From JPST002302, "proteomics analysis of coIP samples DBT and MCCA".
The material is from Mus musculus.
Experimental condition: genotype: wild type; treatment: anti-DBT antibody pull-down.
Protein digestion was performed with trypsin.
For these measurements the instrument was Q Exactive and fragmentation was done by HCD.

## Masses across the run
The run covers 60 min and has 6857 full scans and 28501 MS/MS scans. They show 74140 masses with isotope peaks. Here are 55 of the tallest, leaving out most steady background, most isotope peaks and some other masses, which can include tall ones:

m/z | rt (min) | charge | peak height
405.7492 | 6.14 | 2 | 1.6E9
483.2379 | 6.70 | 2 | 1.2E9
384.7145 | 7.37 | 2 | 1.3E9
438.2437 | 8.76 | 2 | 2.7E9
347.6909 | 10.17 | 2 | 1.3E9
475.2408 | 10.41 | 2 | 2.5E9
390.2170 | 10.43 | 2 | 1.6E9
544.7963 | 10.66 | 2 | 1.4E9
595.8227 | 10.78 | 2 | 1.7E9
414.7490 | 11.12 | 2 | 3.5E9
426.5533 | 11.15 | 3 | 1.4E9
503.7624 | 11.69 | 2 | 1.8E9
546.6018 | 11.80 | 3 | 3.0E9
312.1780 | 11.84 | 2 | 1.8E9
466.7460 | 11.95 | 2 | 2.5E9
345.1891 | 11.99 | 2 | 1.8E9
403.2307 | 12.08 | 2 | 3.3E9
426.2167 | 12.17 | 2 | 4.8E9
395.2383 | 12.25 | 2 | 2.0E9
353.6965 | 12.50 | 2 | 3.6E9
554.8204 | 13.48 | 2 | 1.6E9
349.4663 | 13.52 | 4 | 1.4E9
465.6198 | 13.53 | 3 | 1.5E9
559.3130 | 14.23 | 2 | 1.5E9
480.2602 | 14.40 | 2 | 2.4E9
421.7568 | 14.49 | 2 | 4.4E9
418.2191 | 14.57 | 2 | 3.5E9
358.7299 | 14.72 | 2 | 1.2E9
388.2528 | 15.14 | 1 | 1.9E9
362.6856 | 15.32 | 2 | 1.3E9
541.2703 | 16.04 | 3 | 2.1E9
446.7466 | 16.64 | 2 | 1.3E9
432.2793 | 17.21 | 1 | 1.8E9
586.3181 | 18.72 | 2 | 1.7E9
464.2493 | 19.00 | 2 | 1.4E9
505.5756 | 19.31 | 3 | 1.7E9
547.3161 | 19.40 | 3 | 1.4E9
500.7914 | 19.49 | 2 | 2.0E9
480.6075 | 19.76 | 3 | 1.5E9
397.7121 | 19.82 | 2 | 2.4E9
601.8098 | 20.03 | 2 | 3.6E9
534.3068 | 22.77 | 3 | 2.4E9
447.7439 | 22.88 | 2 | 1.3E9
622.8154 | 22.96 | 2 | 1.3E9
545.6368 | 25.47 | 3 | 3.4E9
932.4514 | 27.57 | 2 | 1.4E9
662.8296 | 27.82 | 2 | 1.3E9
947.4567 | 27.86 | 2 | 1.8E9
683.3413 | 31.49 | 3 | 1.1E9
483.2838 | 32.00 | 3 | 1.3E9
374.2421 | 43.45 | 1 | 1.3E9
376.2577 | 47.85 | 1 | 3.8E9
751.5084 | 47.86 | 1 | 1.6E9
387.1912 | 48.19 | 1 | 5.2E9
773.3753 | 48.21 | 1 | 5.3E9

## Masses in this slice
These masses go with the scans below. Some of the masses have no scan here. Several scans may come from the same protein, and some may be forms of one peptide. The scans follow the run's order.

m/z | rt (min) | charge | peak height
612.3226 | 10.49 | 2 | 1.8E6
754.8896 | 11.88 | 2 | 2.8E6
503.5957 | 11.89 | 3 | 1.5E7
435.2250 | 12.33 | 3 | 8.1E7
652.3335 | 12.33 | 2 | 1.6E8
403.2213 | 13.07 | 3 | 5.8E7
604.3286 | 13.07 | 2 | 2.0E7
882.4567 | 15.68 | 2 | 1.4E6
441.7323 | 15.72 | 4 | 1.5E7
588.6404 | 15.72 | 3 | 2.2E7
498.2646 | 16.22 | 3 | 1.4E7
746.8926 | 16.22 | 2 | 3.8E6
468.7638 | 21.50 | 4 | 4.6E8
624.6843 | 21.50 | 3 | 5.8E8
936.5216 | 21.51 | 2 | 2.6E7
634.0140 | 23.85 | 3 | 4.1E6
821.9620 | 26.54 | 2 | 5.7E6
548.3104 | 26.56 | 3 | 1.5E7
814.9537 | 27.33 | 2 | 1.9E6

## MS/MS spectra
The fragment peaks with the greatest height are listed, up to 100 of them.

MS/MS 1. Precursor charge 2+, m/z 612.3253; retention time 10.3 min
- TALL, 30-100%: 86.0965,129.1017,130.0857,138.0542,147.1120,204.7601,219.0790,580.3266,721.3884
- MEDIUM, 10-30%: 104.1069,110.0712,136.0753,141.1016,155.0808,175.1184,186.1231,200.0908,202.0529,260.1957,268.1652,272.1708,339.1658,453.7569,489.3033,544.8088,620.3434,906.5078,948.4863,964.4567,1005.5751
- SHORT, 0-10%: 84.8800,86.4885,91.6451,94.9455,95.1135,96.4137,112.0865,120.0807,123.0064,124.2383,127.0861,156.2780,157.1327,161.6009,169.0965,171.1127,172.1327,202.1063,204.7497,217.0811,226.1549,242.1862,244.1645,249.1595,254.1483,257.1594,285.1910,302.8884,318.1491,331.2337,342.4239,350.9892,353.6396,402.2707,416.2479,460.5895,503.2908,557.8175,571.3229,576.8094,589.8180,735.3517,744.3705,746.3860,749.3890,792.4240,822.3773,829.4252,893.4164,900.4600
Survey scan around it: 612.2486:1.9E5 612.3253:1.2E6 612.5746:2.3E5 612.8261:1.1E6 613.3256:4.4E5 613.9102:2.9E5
Possible peptides:
#1 AM(+15.99)VK(+57.02)TMSAALK (strong, 90%)
From: Lipoamide acyltransferase component of branched-chain alpha-keto acid dehydrogenase complex, mitochondrial (Dbt, P53395)
Marked peaks: 147.1120: y1, 260.1957: y2, 331.2337: y3, 402.2707: y4, 489.3033: y5, 620.3434: y6, 721.3884: y7, 906.5078: y8, 453.7569: y8²⁺, 1005.5751: y9, 503.2908: y9²⁺, 576.8094: y10²⁺, 219.0790: b2, 318.1491: b3, 735.3517: b6, 822.3773: b7, 893.4164: b8, 964.4567: b9, 129.1017: y1-H2O, 130.0857: y1-NH3, 242.1862: y2-H2O, 544.8088: y10-CH4SO²⁺, 155.0808: b2-CH4SO, 254.1483: b3-CH4SO, 829.4252: b8-CH4SO, 900.4600: b9-CH4SO, 580.3266: precursor-CH4SO²⁺, 86.0965: imm(L/I)

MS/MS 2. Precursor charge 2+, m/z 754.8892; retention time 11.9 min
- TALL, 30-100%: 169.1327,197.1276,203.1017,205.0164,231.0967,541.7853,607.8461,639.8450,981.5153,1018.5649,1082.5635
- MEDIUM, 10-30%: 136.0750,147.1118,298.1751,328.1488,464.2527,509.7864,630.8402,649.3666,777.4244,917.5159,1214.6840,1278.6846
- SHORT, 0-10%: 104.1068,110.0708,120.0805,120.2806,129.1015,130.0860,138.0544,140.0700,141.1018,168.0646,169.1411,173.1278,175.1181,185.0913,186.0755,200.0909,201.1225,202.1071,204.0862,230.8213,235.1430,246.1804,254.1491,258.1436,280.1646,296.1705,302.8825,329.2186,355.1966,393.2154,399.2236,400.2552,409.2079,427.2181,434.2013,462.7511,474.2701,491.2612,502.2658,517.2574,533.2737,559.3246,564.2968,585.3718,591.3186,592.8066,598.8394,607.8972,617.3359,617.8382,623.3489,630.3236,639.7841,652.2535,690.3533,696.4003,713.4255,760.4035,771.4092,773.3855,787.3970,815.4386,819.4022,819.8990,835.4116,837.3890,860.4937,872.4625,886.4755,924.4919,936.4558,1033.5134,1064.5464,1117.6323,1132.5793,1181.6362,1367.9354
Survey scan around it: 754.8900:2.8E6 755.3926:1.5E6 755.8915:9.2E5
Possible peptides:
#1 TEPVTGFQK(+57.02)AM(+15.99)VK (strong, 90%)
From: Lipoamide acyltransferase component of branched-chain alpha-keto acid dehydrogenase complex, mitochondrial (Dbt, P53395)
Marked peaks: 147.1118: y1, 246.1804: y2, 393.2154: y3, 464.2527: y4, 649.3666: y5, 777.4244: y6, 924.4919: y7, 462.7511: y7²⁺, 981.5153: y8, 491.2612: y8²⁺, 1082.5635: y9, 541.7853: y9²⁺, 1181.6362: y10, 591.3186: y10²⁺, 1278.6846: y11, 639.8450: y11²⁺, 231.0967: b2, 328.1488: b3, 427.2181: b4, 129.1015: y1-H2O, 130.0860: y1-NH3, 329.2186: y3-CH4SO, 400.2552: y4-CH4SO, 585.3718: y5-CH4SO, 713.4255: y6-CH4SO, 760.4035: y6-NH3, 860.4937: y7-CH4SO, 917.5159: y8-CH4SO, 1018.5649: y9-CH4SO, 1064.5464: y9-H2O, 509.7864: y9-CH4SO²⁺, 533.2737: y9-NH3²⁺, 1117.6323: y10-CH4SO, 1214.6840: y11-CH4SO, 607.8461: y11-CH4SO²⁺, 630.8402: y11-H2O²⁺, 409.2079: b4-H2O, 203.1017: a2, 399.2236: a4, 169.1327: int(PV-CO), 173.1278: int(VT-CO), 197.1276: int(PV), 201.1225: int(VT), 258.1436: int(VTG), 280.1646: int(PVT-H2O), 298.1751: int(PVT), 355.1966: int(PVTG), 434.2013: int(TGFQ), 502.2658: int(PVTGF), 630.3236: int(PVTGFQ), 120.0805: imm(F)

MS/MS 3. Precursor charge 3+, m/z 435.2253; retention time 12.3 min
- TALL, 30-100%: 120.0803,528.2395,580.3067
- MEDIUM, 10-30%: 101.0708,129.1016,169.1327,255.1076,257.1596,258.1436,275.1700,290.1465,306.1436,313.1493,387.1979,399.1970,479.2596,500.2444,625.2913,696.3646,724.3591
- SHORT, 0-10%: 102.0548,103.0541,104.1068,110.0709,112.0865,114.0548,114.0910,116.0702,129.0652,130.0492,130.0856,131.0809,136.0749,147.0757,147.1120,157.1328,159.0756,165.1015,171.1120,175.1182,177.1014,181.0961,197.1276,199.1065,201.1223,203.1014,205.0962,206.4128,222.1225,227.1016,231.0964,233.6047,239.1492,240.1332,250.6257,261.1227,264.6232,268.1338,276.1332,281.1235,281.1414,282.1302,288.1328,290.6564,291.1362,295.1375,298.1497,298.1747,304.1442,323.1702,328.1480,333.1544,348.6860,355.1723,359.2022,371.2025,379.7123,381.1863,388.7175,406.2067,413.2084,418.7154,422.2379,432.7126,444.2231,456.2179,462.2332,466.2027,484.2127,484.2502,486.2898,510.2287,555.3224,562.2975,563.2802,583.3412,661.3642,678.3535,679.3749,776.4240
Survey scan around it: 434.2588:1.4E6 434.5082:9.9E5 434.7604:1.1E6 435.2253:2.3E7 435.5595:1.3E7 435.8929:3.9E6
Possible peptides:
#1 (+26.02)-DRTEPVTGFQK (strong, 85%)
#2 another sequence or form (very weak, 15%)
From: Lipoamide acyltransferase component of branched-chain alpha-keto acid dehydrogenase complex, mitochondrial (Dbt, P53395)
Marked peaks: 147.1120: y1, 275.1700: y2, 422.2379: y3, 479.2596: y4, 240.1332: y4²⁺, 580.3067: y5, 290.6564: y5²⁺, 679.3749: y6, 776.4240: y7, 388.7175: y7²⁺, 298.1497: b2, 399.1970: b3, 528.2395: b4, 264.6232: b4²⁺, 625.2913: b5, 313.1493: b5²⁺, 724.3591: b6, 413.2084: b7²⁺, 129.1016: y1-H2O, 130.0856: y1-NH3, 257.1596: y2-H2O, 258.1436: y2-NH3, 462.2332: y4-NH3, 562.2975: y5-H2O, 563.2802: y5-NH3, 661.3642: y6-H2O, 379.7123: y7-H2O²⁺, 281.1235: b2-NH3, 381.1863: b3-H2O, 510.2287: b4-H2O, 304.1442: b5-H2O²⁺, 432.7126: b8-H2O²⁺, 114.0548: a1, 371.2025: a3, 500.2444: a4, 696.3646: a6, 131.0809: int(TG-CO), 159.0756: int(TG), 169.1327: int(PV-CO), 177.1014: int(GF-CO), 197.1276: int(PV), 199.1065: int(EP-CO), 201.1223: int(VT), 203.1014: int(TE-CO), 205.0962: int(GF), 227.1016: int(EP), 231.0964: int(TE), 276.1332: int(FQ), 288.1328: int(TGF-H2O), 298.1747: int(PVT), 306.1436: int(TGF), 328.1480: int(TEP), 333.1544: int(GFQ), 387.1979: int(RTE), 484.2502: int(RTEP), 101.0708: imm(Q), 102.0548: imm(E), 112.0865: imm(R-NH3), 120.0803: imm(F)

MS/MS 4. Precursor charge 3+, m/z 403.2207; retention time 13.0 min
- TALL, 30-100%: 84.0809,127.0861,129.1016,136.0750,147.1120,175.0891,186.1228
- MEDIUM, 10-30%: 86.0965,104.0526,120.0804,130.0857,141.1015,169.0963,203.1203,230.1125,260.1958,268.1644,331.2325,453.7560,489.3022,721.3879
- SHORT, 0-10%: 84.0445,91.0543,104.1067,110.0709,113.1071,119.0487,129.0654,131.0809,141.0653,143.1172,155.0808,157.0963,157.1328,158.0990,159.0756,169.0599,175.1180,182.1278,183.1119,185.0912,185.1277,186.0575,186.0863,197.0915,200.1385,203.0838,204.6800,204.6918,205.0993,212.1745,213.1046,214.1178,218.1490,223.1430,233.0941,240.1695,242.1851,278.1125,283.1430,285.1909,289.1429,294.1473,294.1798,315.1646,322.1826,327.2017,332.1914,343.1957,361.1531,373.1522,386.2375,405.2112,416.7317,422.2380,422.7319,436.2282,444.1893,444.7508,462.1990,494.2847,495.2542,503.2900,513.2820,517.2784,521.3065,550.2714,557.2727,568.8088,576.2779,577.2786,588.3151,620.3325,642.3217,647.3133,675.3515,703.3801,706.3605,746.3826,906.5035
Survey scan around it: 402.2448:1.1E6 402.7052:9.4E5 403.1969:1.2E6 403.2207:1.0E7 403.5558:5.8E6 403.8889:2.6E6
Relative to scan 1, the neutral mass is about 16.00 Da lighter. Recurring here: that scan's y1, y2, y3, y5, y7, y8, y8²⁺ and y9²⁺. Shifted by that mass, divided by the ion's charge: that scan's b2 to 203.0838, y10²⁺ to 568.8088.
Possible peptides:
#1 AMVK(+57.02)TMSAALK (strong, 90%)
From: Lipoamide acyltransferase component of branched-chain alpha-keto acid dehydrogenase complex, mitochondrial (Dbt, P53395)
Marked peaks: 147.1120: y1, 260.1958: y2, 331.2325: y3, 489.3022: y5, 721.3879: y7, 906.5035: y8, 453.7560: y8²⁺, 503.2900: y9²⁺, 568.8088: y10²⁺, 203.0838: b2, 588.3151: b5, 129.1016: y1-H2O, 130.0857: y1-NH3, 242.1851: y2-H2O, 703.3801: y7-H2O, 444.7508: y8-H2O²⁺, 494.2847: y9-H2O²⁺, 175.0891: a2, 230.1125: int(SAA), 343.1957: int(SAAL), 361.1531: int(MSAA), 386.2375: int(VK(+57.02)T), 517.2784: int(MVK(+57.02)T), 84.0809: imm(K-NH3), 86.0965: imm(L/I), 104.0526: imm(M)

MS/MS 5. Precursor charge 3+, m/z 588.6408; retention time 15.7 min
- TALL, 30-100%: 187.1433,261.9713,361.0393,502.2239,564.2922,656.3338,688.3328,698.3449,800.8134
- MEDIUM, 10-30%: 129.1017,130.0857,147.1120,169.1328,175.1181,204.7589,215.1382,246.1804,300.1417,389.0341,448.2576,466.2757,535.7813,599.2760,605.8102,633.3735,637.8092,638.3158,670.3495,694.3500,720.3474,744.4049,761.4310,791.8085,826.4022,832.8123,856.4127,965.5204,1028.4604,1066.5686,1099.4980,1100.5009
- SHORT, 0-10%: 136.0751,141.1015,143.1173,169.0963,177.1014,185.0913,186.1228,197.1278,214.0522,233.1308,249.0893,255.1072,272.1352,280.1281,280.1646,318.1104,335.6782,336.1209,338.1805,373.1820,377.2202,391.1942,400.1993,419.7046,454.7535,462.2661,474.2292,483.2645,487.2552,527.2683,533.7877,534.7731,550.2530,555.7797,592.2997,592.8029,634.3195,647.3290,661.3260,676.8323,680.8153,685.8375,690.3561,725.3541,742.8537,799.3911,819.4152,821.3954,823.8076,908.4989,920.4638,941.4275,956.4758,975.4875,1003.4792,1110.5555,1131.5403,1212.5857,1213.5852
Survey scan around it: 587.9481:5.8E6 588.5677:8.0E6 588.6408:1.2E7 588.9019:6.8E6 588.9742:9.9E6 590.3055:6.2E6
Possible peptides:
#1 DRTEPVTGFQK(+57.02)AMVK (strong, 90%)
From: Lipoamide acyltransferase component of branched-chain alpha-keto acid dehydrogenase complex, mitochondrial (Dbt, P53395)
Marked peaks: 147.1120: y1, 246.1804: y2, 377.2202: y3, 448.2576: y4, 633.3735: y5, 761.4310: y6, 908.4989: y7, 454.7535: y7²⁺, 965.5204: y8, 483.2645: y8²⁺, 1066.5686: y9, 533.7877: y9²⁺, 272.1352: b2, 373.1820: b3, 502.2239: b4, 599.2760: b5, 300.1417: b5²⁺, 698.3449: b6, 799.3911: b7, 400.1993: b7²⁺, 856.4127: b8, 1003.4792: b9, 1131.5403: b10, 694.3500: b12²⁺, 129.1017: y1-H2O, 130.0857: y1-NH3, 744.4049: y6-NH3, 255.1072: b2-NH3, 391.1942: b7-H2O²⁺, 419.7046: b8-H2O²⁺, 685.8375: b12-NH3²⁺, 474.2292: a4, 670.3495: a6, 975.4875: a9

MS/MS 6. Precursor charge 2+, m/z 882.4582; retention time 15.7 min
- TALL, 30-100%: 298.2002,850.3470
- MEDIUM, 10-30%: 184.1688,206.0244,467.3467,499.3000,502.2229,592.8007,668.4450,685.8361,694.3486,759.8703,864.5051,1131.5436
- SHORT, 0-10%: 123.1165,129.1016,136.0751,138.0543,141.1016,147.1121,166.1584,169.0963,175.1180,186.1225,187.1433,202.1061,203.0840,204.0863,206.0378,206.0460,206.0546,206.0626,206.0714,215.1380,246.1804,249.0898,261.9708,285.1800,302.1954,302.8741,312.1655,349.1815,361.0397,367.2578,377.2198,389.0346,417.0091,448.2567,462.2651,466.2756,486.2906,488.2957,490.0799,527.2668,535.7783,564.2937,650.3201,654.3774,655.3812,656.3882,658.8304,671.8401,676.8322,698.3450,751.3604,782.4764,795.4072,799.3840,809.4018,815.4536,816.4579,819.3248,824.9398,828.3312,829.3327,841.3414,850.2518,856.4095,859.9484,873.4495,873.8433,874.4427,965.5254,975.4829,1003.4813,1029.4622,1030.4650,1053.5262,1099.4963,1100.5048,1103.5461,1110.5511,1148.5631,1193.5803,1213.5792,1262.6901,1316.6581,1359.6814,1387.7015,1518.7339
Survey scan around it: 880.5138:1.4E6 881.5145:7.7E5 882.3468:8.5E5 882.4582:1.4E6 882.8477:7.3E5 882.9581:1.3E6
The same neutral mass as scan 5, at another charge and at about the same time. Recurring here: that scan's b9, b10, b12²⁺, y1, y2, y3, y4 and y8.
Possible peptides:
#1 DRTEPVTGFQK(+57.02)AMVK (strong, 90%)
From: Lipoamide acyltransferase component of branched-chain alpha-keto acid dehydrogenase complex, mitochondrial (Dbt, P53395)
Marked peaks: 147.1121: y1, 246.1804: y2, 377.2198: y3, 448.2567: y4, 965.5254: y8, 1262.6901: y11, 824.9398: y14²⁺, 502.2229: b4, 698.3450: b6, 799.3840: b7, 856.4095: b8, 1003.4813: b9, 1131.5436: b10, 1316.6581: b11, 658.8304: b11²⁺, 1387.7015: b12, 694.3486: b12²⁺, 1518.7339: b13, 759.8703: b13²⁺, 809.4018: b14²⁺, 129.1016: y1-H2O, 650.3201: b11-NH3²⁺, 685.8361: b12-NH3²⁺, 751.3604: b13-NH3²⁺, 975.4829: a9, 1103.5461: a10, 873.4495: precursor-H2O²⁺

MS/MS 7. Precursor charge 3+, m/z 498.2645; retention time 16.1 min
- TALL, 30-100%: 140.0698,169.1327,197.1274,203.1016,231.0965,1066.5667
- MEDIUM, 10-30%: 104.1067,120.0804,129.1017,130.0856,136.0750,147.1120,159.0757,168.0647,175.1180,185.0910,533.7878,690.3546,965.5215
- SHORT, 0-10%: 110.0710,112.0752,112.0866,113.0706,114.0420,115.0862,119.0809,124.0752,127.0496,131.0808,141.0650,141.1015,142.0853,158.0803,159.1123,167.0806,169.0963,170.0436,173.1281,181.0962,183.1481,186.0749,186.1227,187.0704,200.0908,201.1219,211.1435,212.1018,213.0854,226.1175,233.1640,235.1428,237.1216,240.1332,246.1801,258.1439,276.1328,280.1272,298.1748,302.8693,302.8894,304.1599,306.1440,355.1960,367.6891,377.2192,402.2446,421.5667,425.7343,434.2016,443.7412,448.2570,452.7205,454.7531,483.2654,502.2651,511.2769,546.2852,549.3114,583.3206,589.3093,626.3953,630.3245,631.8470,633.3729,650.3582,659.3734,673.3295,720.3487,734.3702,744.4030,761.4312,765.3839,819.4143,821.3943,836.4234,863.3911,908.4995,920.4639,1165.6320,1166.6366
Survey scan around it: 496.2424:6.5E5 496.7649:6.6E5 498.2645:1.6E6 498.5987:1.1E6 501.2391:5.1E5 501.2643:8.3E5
Compared with scan 2, this peptide measures about 15.99 Da lighter. Shared peaks include that scan's b2, y1 and y2. Shifted by that mass: that scan's y3 to 377.2192, y4 to 448.2570, y5 to 633.3729, y6 to 761.4312, y7 to 908.4995.
Possible peptides:
#1 TEPVTGFQK(+57.02)AMVK (strong, 90%)
From: Lipoamide acyltransferase component of branched-chain alpha-keto acid dehydrogenase complex, mitochondrial (Dbt, P53395)
Marked peaks: 147.1120: y1, 246.1801: y2, 377.2192: y3, 448.2570: y4, 633.3729: y5, 761.4312: y6, 908.4995: y7, 454.7531: y7²⁺, 965.5215: y8, 483.2654: y8²⁺, 1066.5667: y9, 533.7878: y9²⁺, 1165.6320: y10, 583.3206: y10²⁺, 631.8470: y11²⁺, 421.5667: y11³⁺, 231.0965: b2, 129.1017: y1-H2O, 130.0856: y1-NH3, 744.4030: y6-NH3, 213.0854: b2-H2O, 203.1016: a2, 240.1332: int(VTG-H2O), 258.1439: int(VTG), 298.1748: int(PVT), 306.1440: int(TGF), 355.1960: int(PVTG), 434.2016: int(TGFQ), 502.2651: int(PVTGF), 630.3245: int(PVTGFQ), 120.0804: imm(F), 1166.6366: y10 isotope

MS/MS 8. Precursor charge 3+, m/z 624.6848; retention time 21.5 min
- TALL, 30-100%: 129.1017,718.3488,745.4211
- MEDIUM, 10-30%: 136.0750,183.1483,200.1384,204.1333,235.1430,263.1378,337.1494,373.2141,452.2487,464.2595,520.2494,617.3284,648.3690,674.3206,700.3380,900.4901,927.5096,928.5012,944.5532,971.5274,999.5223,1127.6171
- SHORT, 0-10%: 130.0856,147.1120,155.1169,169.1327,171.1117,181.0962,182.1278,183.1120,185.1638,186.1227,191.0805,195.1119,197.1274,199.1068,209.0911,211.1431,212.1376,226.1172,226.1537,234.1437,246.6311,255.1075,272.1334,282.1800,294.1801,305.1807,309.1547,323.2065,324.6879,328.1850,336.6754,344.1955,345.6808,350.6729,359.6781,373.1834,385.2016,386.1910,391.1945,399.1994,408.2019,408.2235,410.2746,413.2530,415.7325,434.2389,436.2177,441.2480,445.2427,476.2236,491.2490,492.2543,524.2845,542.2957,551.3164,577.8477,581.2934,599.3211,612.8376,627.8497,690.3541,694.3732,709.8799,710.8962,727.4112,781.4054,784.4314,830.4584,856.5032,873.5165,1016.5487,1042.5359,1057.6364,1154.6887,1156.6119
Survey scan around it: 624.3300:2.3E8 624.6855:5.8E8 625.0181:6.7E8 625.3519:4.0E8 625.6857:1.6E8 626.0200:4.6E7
Possible peptides:
#1 DRTFPTPIAKPPVFTGK (very strong, 99%)
From: Lipoamide acyltransferase component of branched-chain alpha-keto acid dehydrogenase complex, mitochondrial (Dbt, P53395)
Marked peaks: 147.1120: y1, 204.1333: y2, 305.1807: y3, 452.2487: y4, 551.3164: y5, 648.3690: y6, 324.6879: y6²⁺, 745.4211: y7, 373.2141: y7²⁺, 873.5165: y8, 944.5532: y9, 1057.6364: y10, 1154.6887: y11, 577.8477: y11²⁺, 272.1334: b2, 373.1834: b3, 520.2494: b4, 309.1547: b5²⁺, 718.3488: b6, 359.6781: b6²⁺, 408.2019: b7²⁺, 999.5223: b9, 1127.6171: b10, 612.8376: b11²⁺, 710.8962: b13²⁺, 784.4314: b14²⁺, 129.1017: y1-H2O, 130.0856: y1-NH3, 186.1227: y2-H2O, 434.2389: y4-H2O, 727.4112: y7-H2O, 255.1075: b2-NH3, 700.3380: b6-H2O, 350.6729: b6-H2O²⁺, 399.1994: b7-H2O²⁺, 492.2543: a4, 690.3541: a6, 971.5274: a9, 169.1327: int(PV-CO), 171.1117: int(PT-CO), 181.0962: int(PT-H2O), 183.1483: int(PI-CO), 195.1119: int(PP), 197.1274: int(PV), 199.1068: int(PT), 200.1384: int(AK), 211.1431: int(PI), 226.1537: int(KP), 282.1800: int(PIA), 294.1801: int(PPV), 323.2065: int(KPP), 344.1955: int(PVF), 410.2746: int(PIAK), 441.2480: int(PPVF), 445.2427: int(PVFT), 542.2957: int(PPVFT)

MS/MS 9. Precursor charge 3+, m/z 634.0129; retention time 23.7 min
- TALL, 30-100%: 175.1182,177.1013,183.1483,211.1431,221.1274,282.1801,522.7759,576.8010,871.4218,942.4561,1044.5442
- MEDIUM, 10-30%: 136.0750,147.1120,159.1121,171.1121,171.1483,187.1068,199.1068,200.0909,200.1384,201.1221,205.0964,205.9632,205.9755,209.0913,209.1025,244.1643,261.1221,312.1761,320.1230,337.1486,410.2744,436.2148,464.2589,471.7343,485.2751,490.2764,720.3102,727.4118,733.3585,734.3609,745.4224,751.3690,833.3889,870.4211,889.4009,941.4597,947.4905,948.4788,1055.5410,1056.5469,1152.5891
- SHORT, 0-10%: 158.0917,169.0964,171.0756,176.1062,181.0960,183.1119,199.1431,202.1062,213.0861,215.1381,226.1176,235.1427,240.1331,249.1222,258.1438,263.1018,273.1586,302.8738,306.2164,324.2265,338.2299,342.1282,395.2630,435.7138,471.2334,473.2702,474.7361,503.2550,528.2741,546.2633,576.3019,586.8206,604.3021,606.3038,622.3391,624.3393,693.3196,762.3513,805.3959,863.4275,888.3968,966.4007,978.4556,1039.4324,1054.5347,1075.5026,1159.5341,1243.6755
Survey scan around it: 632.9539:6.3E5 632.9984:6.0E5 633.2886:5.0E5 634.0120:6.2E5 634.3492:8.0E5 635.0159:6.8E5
Possible peptides:
#1 TFPTPIAKPPVFTGK(+27.99)DR (moderate, 80%)
#2 another sequence or form (very weak, 20%)
From: Lipoamide acyltransferase component of branched-chain alpha-keto acid dehydrogenase complex, mitochondrial (Dbt, P53395), if the peptide is right
Marked peaks: 175.1182: y1, 503.2550: y4, 604.3021: y5, 751.3690: y6, 947.4905: y8, 1044.5442: y9, 522.7759: y9²⁺, 586.8206: y10²⁺, 1243.6755: y11, 622.3391: y11²⁺, 727.4118: y13²⁺, 249.1222: b2, 158.0917: y1-NH3, 733.3585: y6-H2O, 221.1274: a2, 282.1801: int(PIA), 410.2744: int(PIAK)

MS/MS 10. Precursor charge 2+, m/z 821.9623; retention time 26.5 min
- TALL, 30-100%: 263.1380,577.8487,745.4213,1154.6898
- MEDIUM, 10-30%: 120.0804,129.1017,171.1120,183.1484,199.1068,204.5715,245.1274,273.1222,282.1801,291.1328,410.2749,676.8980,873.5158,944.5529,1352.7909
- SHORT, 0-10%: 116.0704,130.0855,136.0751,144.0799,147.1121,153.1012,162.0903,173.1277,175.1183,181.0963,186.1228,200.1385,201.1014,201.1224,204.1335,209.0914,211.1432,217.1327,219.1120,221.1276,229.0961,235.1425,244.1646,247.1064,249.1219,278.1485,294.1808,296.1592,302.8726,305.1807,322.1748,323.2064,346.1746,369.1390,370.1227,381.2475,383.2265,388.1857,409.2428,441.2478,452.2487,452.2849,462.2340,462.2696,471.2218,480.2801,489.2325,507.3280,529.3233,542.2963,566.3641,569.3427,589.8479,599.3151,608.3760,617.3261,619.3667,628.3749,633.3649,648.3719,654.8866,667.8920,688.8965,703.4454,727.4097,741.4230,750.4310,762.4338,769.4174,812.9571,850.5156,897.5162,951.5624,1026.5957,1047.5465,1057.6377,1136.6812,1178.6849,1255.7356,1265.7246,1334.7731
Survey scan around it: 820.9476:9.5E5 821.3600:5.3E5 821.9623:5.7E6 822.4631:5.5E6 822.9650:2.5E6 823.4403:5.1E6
Relative to scan 8, this peptide measures about 229.12 Da lighter. Recurring here: that scan's y4, y6, y7, y8, y9, y10, y11 and y11²⁺. Moved by the same mass: that scan's b4 to 291.1328 (b2 here), b6 to 489.2325 (b4 here).
Possible peptides:
#1 (+42.01)-TFPTPIAKPPVFTGK (strong, 85%)
#2 another sequence or form (very weak, 15%)
From: Lipoamide acyltransferase component of branched-chain alpha-keto acid dehydrogenase complex, mitochondrial (Dbt, P53395)
Marked peaks: 147.1121: y1, 204.1335: y2, 305.1807: y3, 452.2487: y4, 648.3719: y6, 745.4213: y7, 873.5158: y8, 944.5529: y9, 1057.6377: y10, 529.3233: y10²⁺, 1154.6898: y11, 577.8487: y11²⁺, 1255.7356: y12, 628.3749: y12²⁺, 1352.7909: y13, 676.8980: y13²⁺, 750.4310: y14²⁺, 291.1328: b2, 388.1857: b3, 489.2325: b4, 129.1017: y1-H2O, 130.0855: y1-NH3, 186.1228: y2-H2O, 727.4097: y7-H2O, 1136.6812: y11-H2O, 619.3667: y12-H2O²⁺, 1334.7731: y13-H2O, 667.8920: y13-H2O²⁺, 741.4230: y14-H2O²⁺, 273.1222: b2-H2O, 471.2218: b4-H2O, 116.0704: a1, 263.1380: a2, 812.9571: precursor-H2O²⁺, 171.1120: int(PT-CO), 181.0963: int(PT-H2O), 183.1484: int(PI-CO), 199.1068: int(PT), 200.1385: int(AK), 211.1432: int(PI), 217.1327: int(FP-CO), 221.1276: int(FT-CO), 245.1274: int(FP), 249.1219: int(FT), 278.1485: int(PTP-H2O), 282.1801: int(PIA), 294.1808: int(PPV), 296.1592: int(PTP), 323.2064: int(KPP), 346.1746: int(FPT), 383.2265: int(TPIA), 409.2428: int(PTPI), 410.2749: int(PIAK), 441.2478: int(PPVF), 480.2801: int(PTPIA), 507.3280: int(PIAKP), 542.2963: int(PPVFT), 599.3151: int(PPVFTG), 608.3760: int(PTPIAK), 120.0804: imm(F)

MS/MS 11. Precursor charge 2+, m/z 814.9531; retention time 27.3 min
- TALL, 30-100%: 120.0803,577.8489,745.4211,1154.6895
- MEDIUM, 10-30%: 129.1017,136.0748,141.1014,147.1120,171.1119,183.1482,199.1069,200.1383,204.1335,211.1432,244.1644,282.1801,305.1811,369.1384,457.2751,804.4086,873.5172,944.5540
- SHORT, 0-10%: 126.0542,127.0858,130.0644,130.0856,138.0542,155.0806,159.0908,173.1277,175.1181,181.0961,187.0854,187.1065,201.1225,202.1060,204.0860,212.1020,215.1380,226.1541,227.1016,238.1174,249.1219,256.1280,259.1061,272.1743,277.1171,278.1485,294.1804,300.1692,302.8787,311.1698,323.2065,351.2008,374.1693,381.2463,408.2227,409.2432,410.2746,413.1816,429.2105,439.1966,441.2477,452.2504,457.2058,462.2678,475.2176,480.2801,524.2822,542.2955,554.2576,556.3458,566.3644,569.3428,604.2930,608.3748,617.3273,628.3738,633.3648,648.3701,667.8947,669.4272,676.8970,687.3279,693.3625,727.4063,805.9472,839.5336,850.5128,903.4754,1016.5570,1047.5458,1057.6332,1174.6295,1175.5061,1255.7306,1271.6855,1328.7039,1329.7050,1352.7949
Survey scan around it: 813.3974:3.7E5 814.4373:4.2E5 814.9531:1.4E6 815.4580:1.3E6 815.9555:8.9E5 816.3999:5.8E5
Compared with scan 10, this peptide measures about 14.02 Da lighter. Recurring here: scan 10's y9, y10, y11, y11²⁺, y12, y12²⁺, y13 and y13²⁺. Shifted by that mass: scan 10's b2 to 277.1171, b3 to 374.1693, b4 to 475.2176.
Possible peptides:
#1 (+27.99)-TFPTPIAKPPVFTGK (strong, 90%)
From: Lipoamide acyltransferase component of branched-chain alpha-keto acid dehydrogenase complex, mitochondrial (Dbt, P53395)
Marked peaks: 147.1120: y1, 204.1335: y2, 305.1811: y3, 452.2504: y4, 648.3701: y6, 745.4211: y7, 873.5172: y8, 944.5540: y9, 1057.6332: y10, 1154.6895: y11, 577.8489: y11²⁺, 1255.7306: y12, 628.3738: y12²⁺, 1352.7949: y13, 676.8970: y13²⁺, 277.1171: b2, 374.1693: b3, 475.2176: b4, 129.1017: y1-H2O, 130.0856: y1-NH3, 187.1065: y2-NH3, 727.4063: y7-H2O, 667.8947: y13-H2O²⁺, 259.1061: b2-H2O, 457.2058: b4-H2O, 554.2576: b5-H2O, 249.1219: a2, 805.9472: precursor-H2O²⁺, 171.1119: int(PT-CO), 181.0961: int(PT-H2O), 183.1482: int(PI-CO), 199.1069: int(PT), 200.1383: int(AK), 211.1432: int(PI), 226.1541: int(KP), 282.1801: int(PIA), 294.1804: int(PPV), 323.2065: int(KPP), 409.2432: int(PTPI), 410.2746: int(PIAK), 441.2477: int(PPVF), 480.2801: int(PTPIA), 542.2955: int(PPVFT), 608.3748: int(PTPIAK), 120.0803: imm(F)

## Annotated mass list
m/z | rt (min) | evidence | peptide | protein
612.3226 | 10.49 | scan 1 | AM(+15.99)VK(+57.02)TMSAALK | Dbt
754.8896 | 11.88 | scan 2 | TEPVTGFQK(+57.02)AM(+15.99)VK | Dbt
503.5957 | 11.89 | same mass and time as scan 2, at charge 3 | TEPVTGFQK(+57.02)AM(+15.99)VK | Dbt
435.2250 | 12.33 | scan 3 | (+26.02)-DRTEPVTGFQK | Dbt
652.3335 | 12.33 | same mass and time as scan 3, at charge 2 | (+26.02)-DRTEPVTGFQK | Dbt
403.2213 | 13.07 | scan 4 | AMVK(+57.02)TMSAALK | Dbt
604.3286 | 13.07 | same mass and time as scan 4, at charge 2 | AMVK(+57.02)TMSAALK | Dbt
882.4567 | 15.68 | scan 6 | DRTEPVTGFQK(+57.02)AMVK | Dbt
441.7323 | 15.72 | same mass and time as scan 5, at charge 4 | DRTEPVTGFQK(+57.02)AMVK | Dbt
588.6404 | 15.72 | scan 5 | DRTEPVTGFQK(+57.02)AMVK | Dbt
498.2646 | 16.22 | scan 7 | TEPVTGFQK(+57.02)AMVK | Dbt
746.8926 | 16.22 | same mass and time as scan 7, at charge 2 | TEPVTGFQK(+57.02)AMVK | Dbt
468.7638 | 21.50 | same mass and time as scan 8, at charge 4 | DRTFPTPIAKPPVFTGK | Dbt
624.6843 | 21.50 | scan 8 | DRTFPTPIAKPPVFTGK | Dbt
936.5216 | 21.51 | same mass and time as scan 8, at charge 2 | DRTFPTPIAKPPVFTGK | Dbt
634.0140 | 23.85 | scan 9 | TFPTPIAKPPVFTGK(+27.99)DR (uncertain) | Dbt, if the peptide is right
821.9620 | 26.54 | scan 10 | (+42.01)-TFPTPIAKPPVFTGK | Dbt
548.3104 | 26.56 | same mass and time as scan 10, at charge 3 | (+42.01)-TFPTPIAKPPVFTGK | Dbt
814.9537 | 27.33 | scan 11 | (+27.99)-TFPTPIAKPPVFTGK | Dbt

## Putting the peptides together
- Scans 1, 2, 3, 4, 5, 6, 7, 8, 10 and 11: 6 peptides of Lipoamide acyltransferase component of branched-chain alpha-keto acid dehydrogenase complex, mitochondrial (Dbt, P53395). These scans cover residues 234-272 of its 482 residues. Scan 9 may belong here too.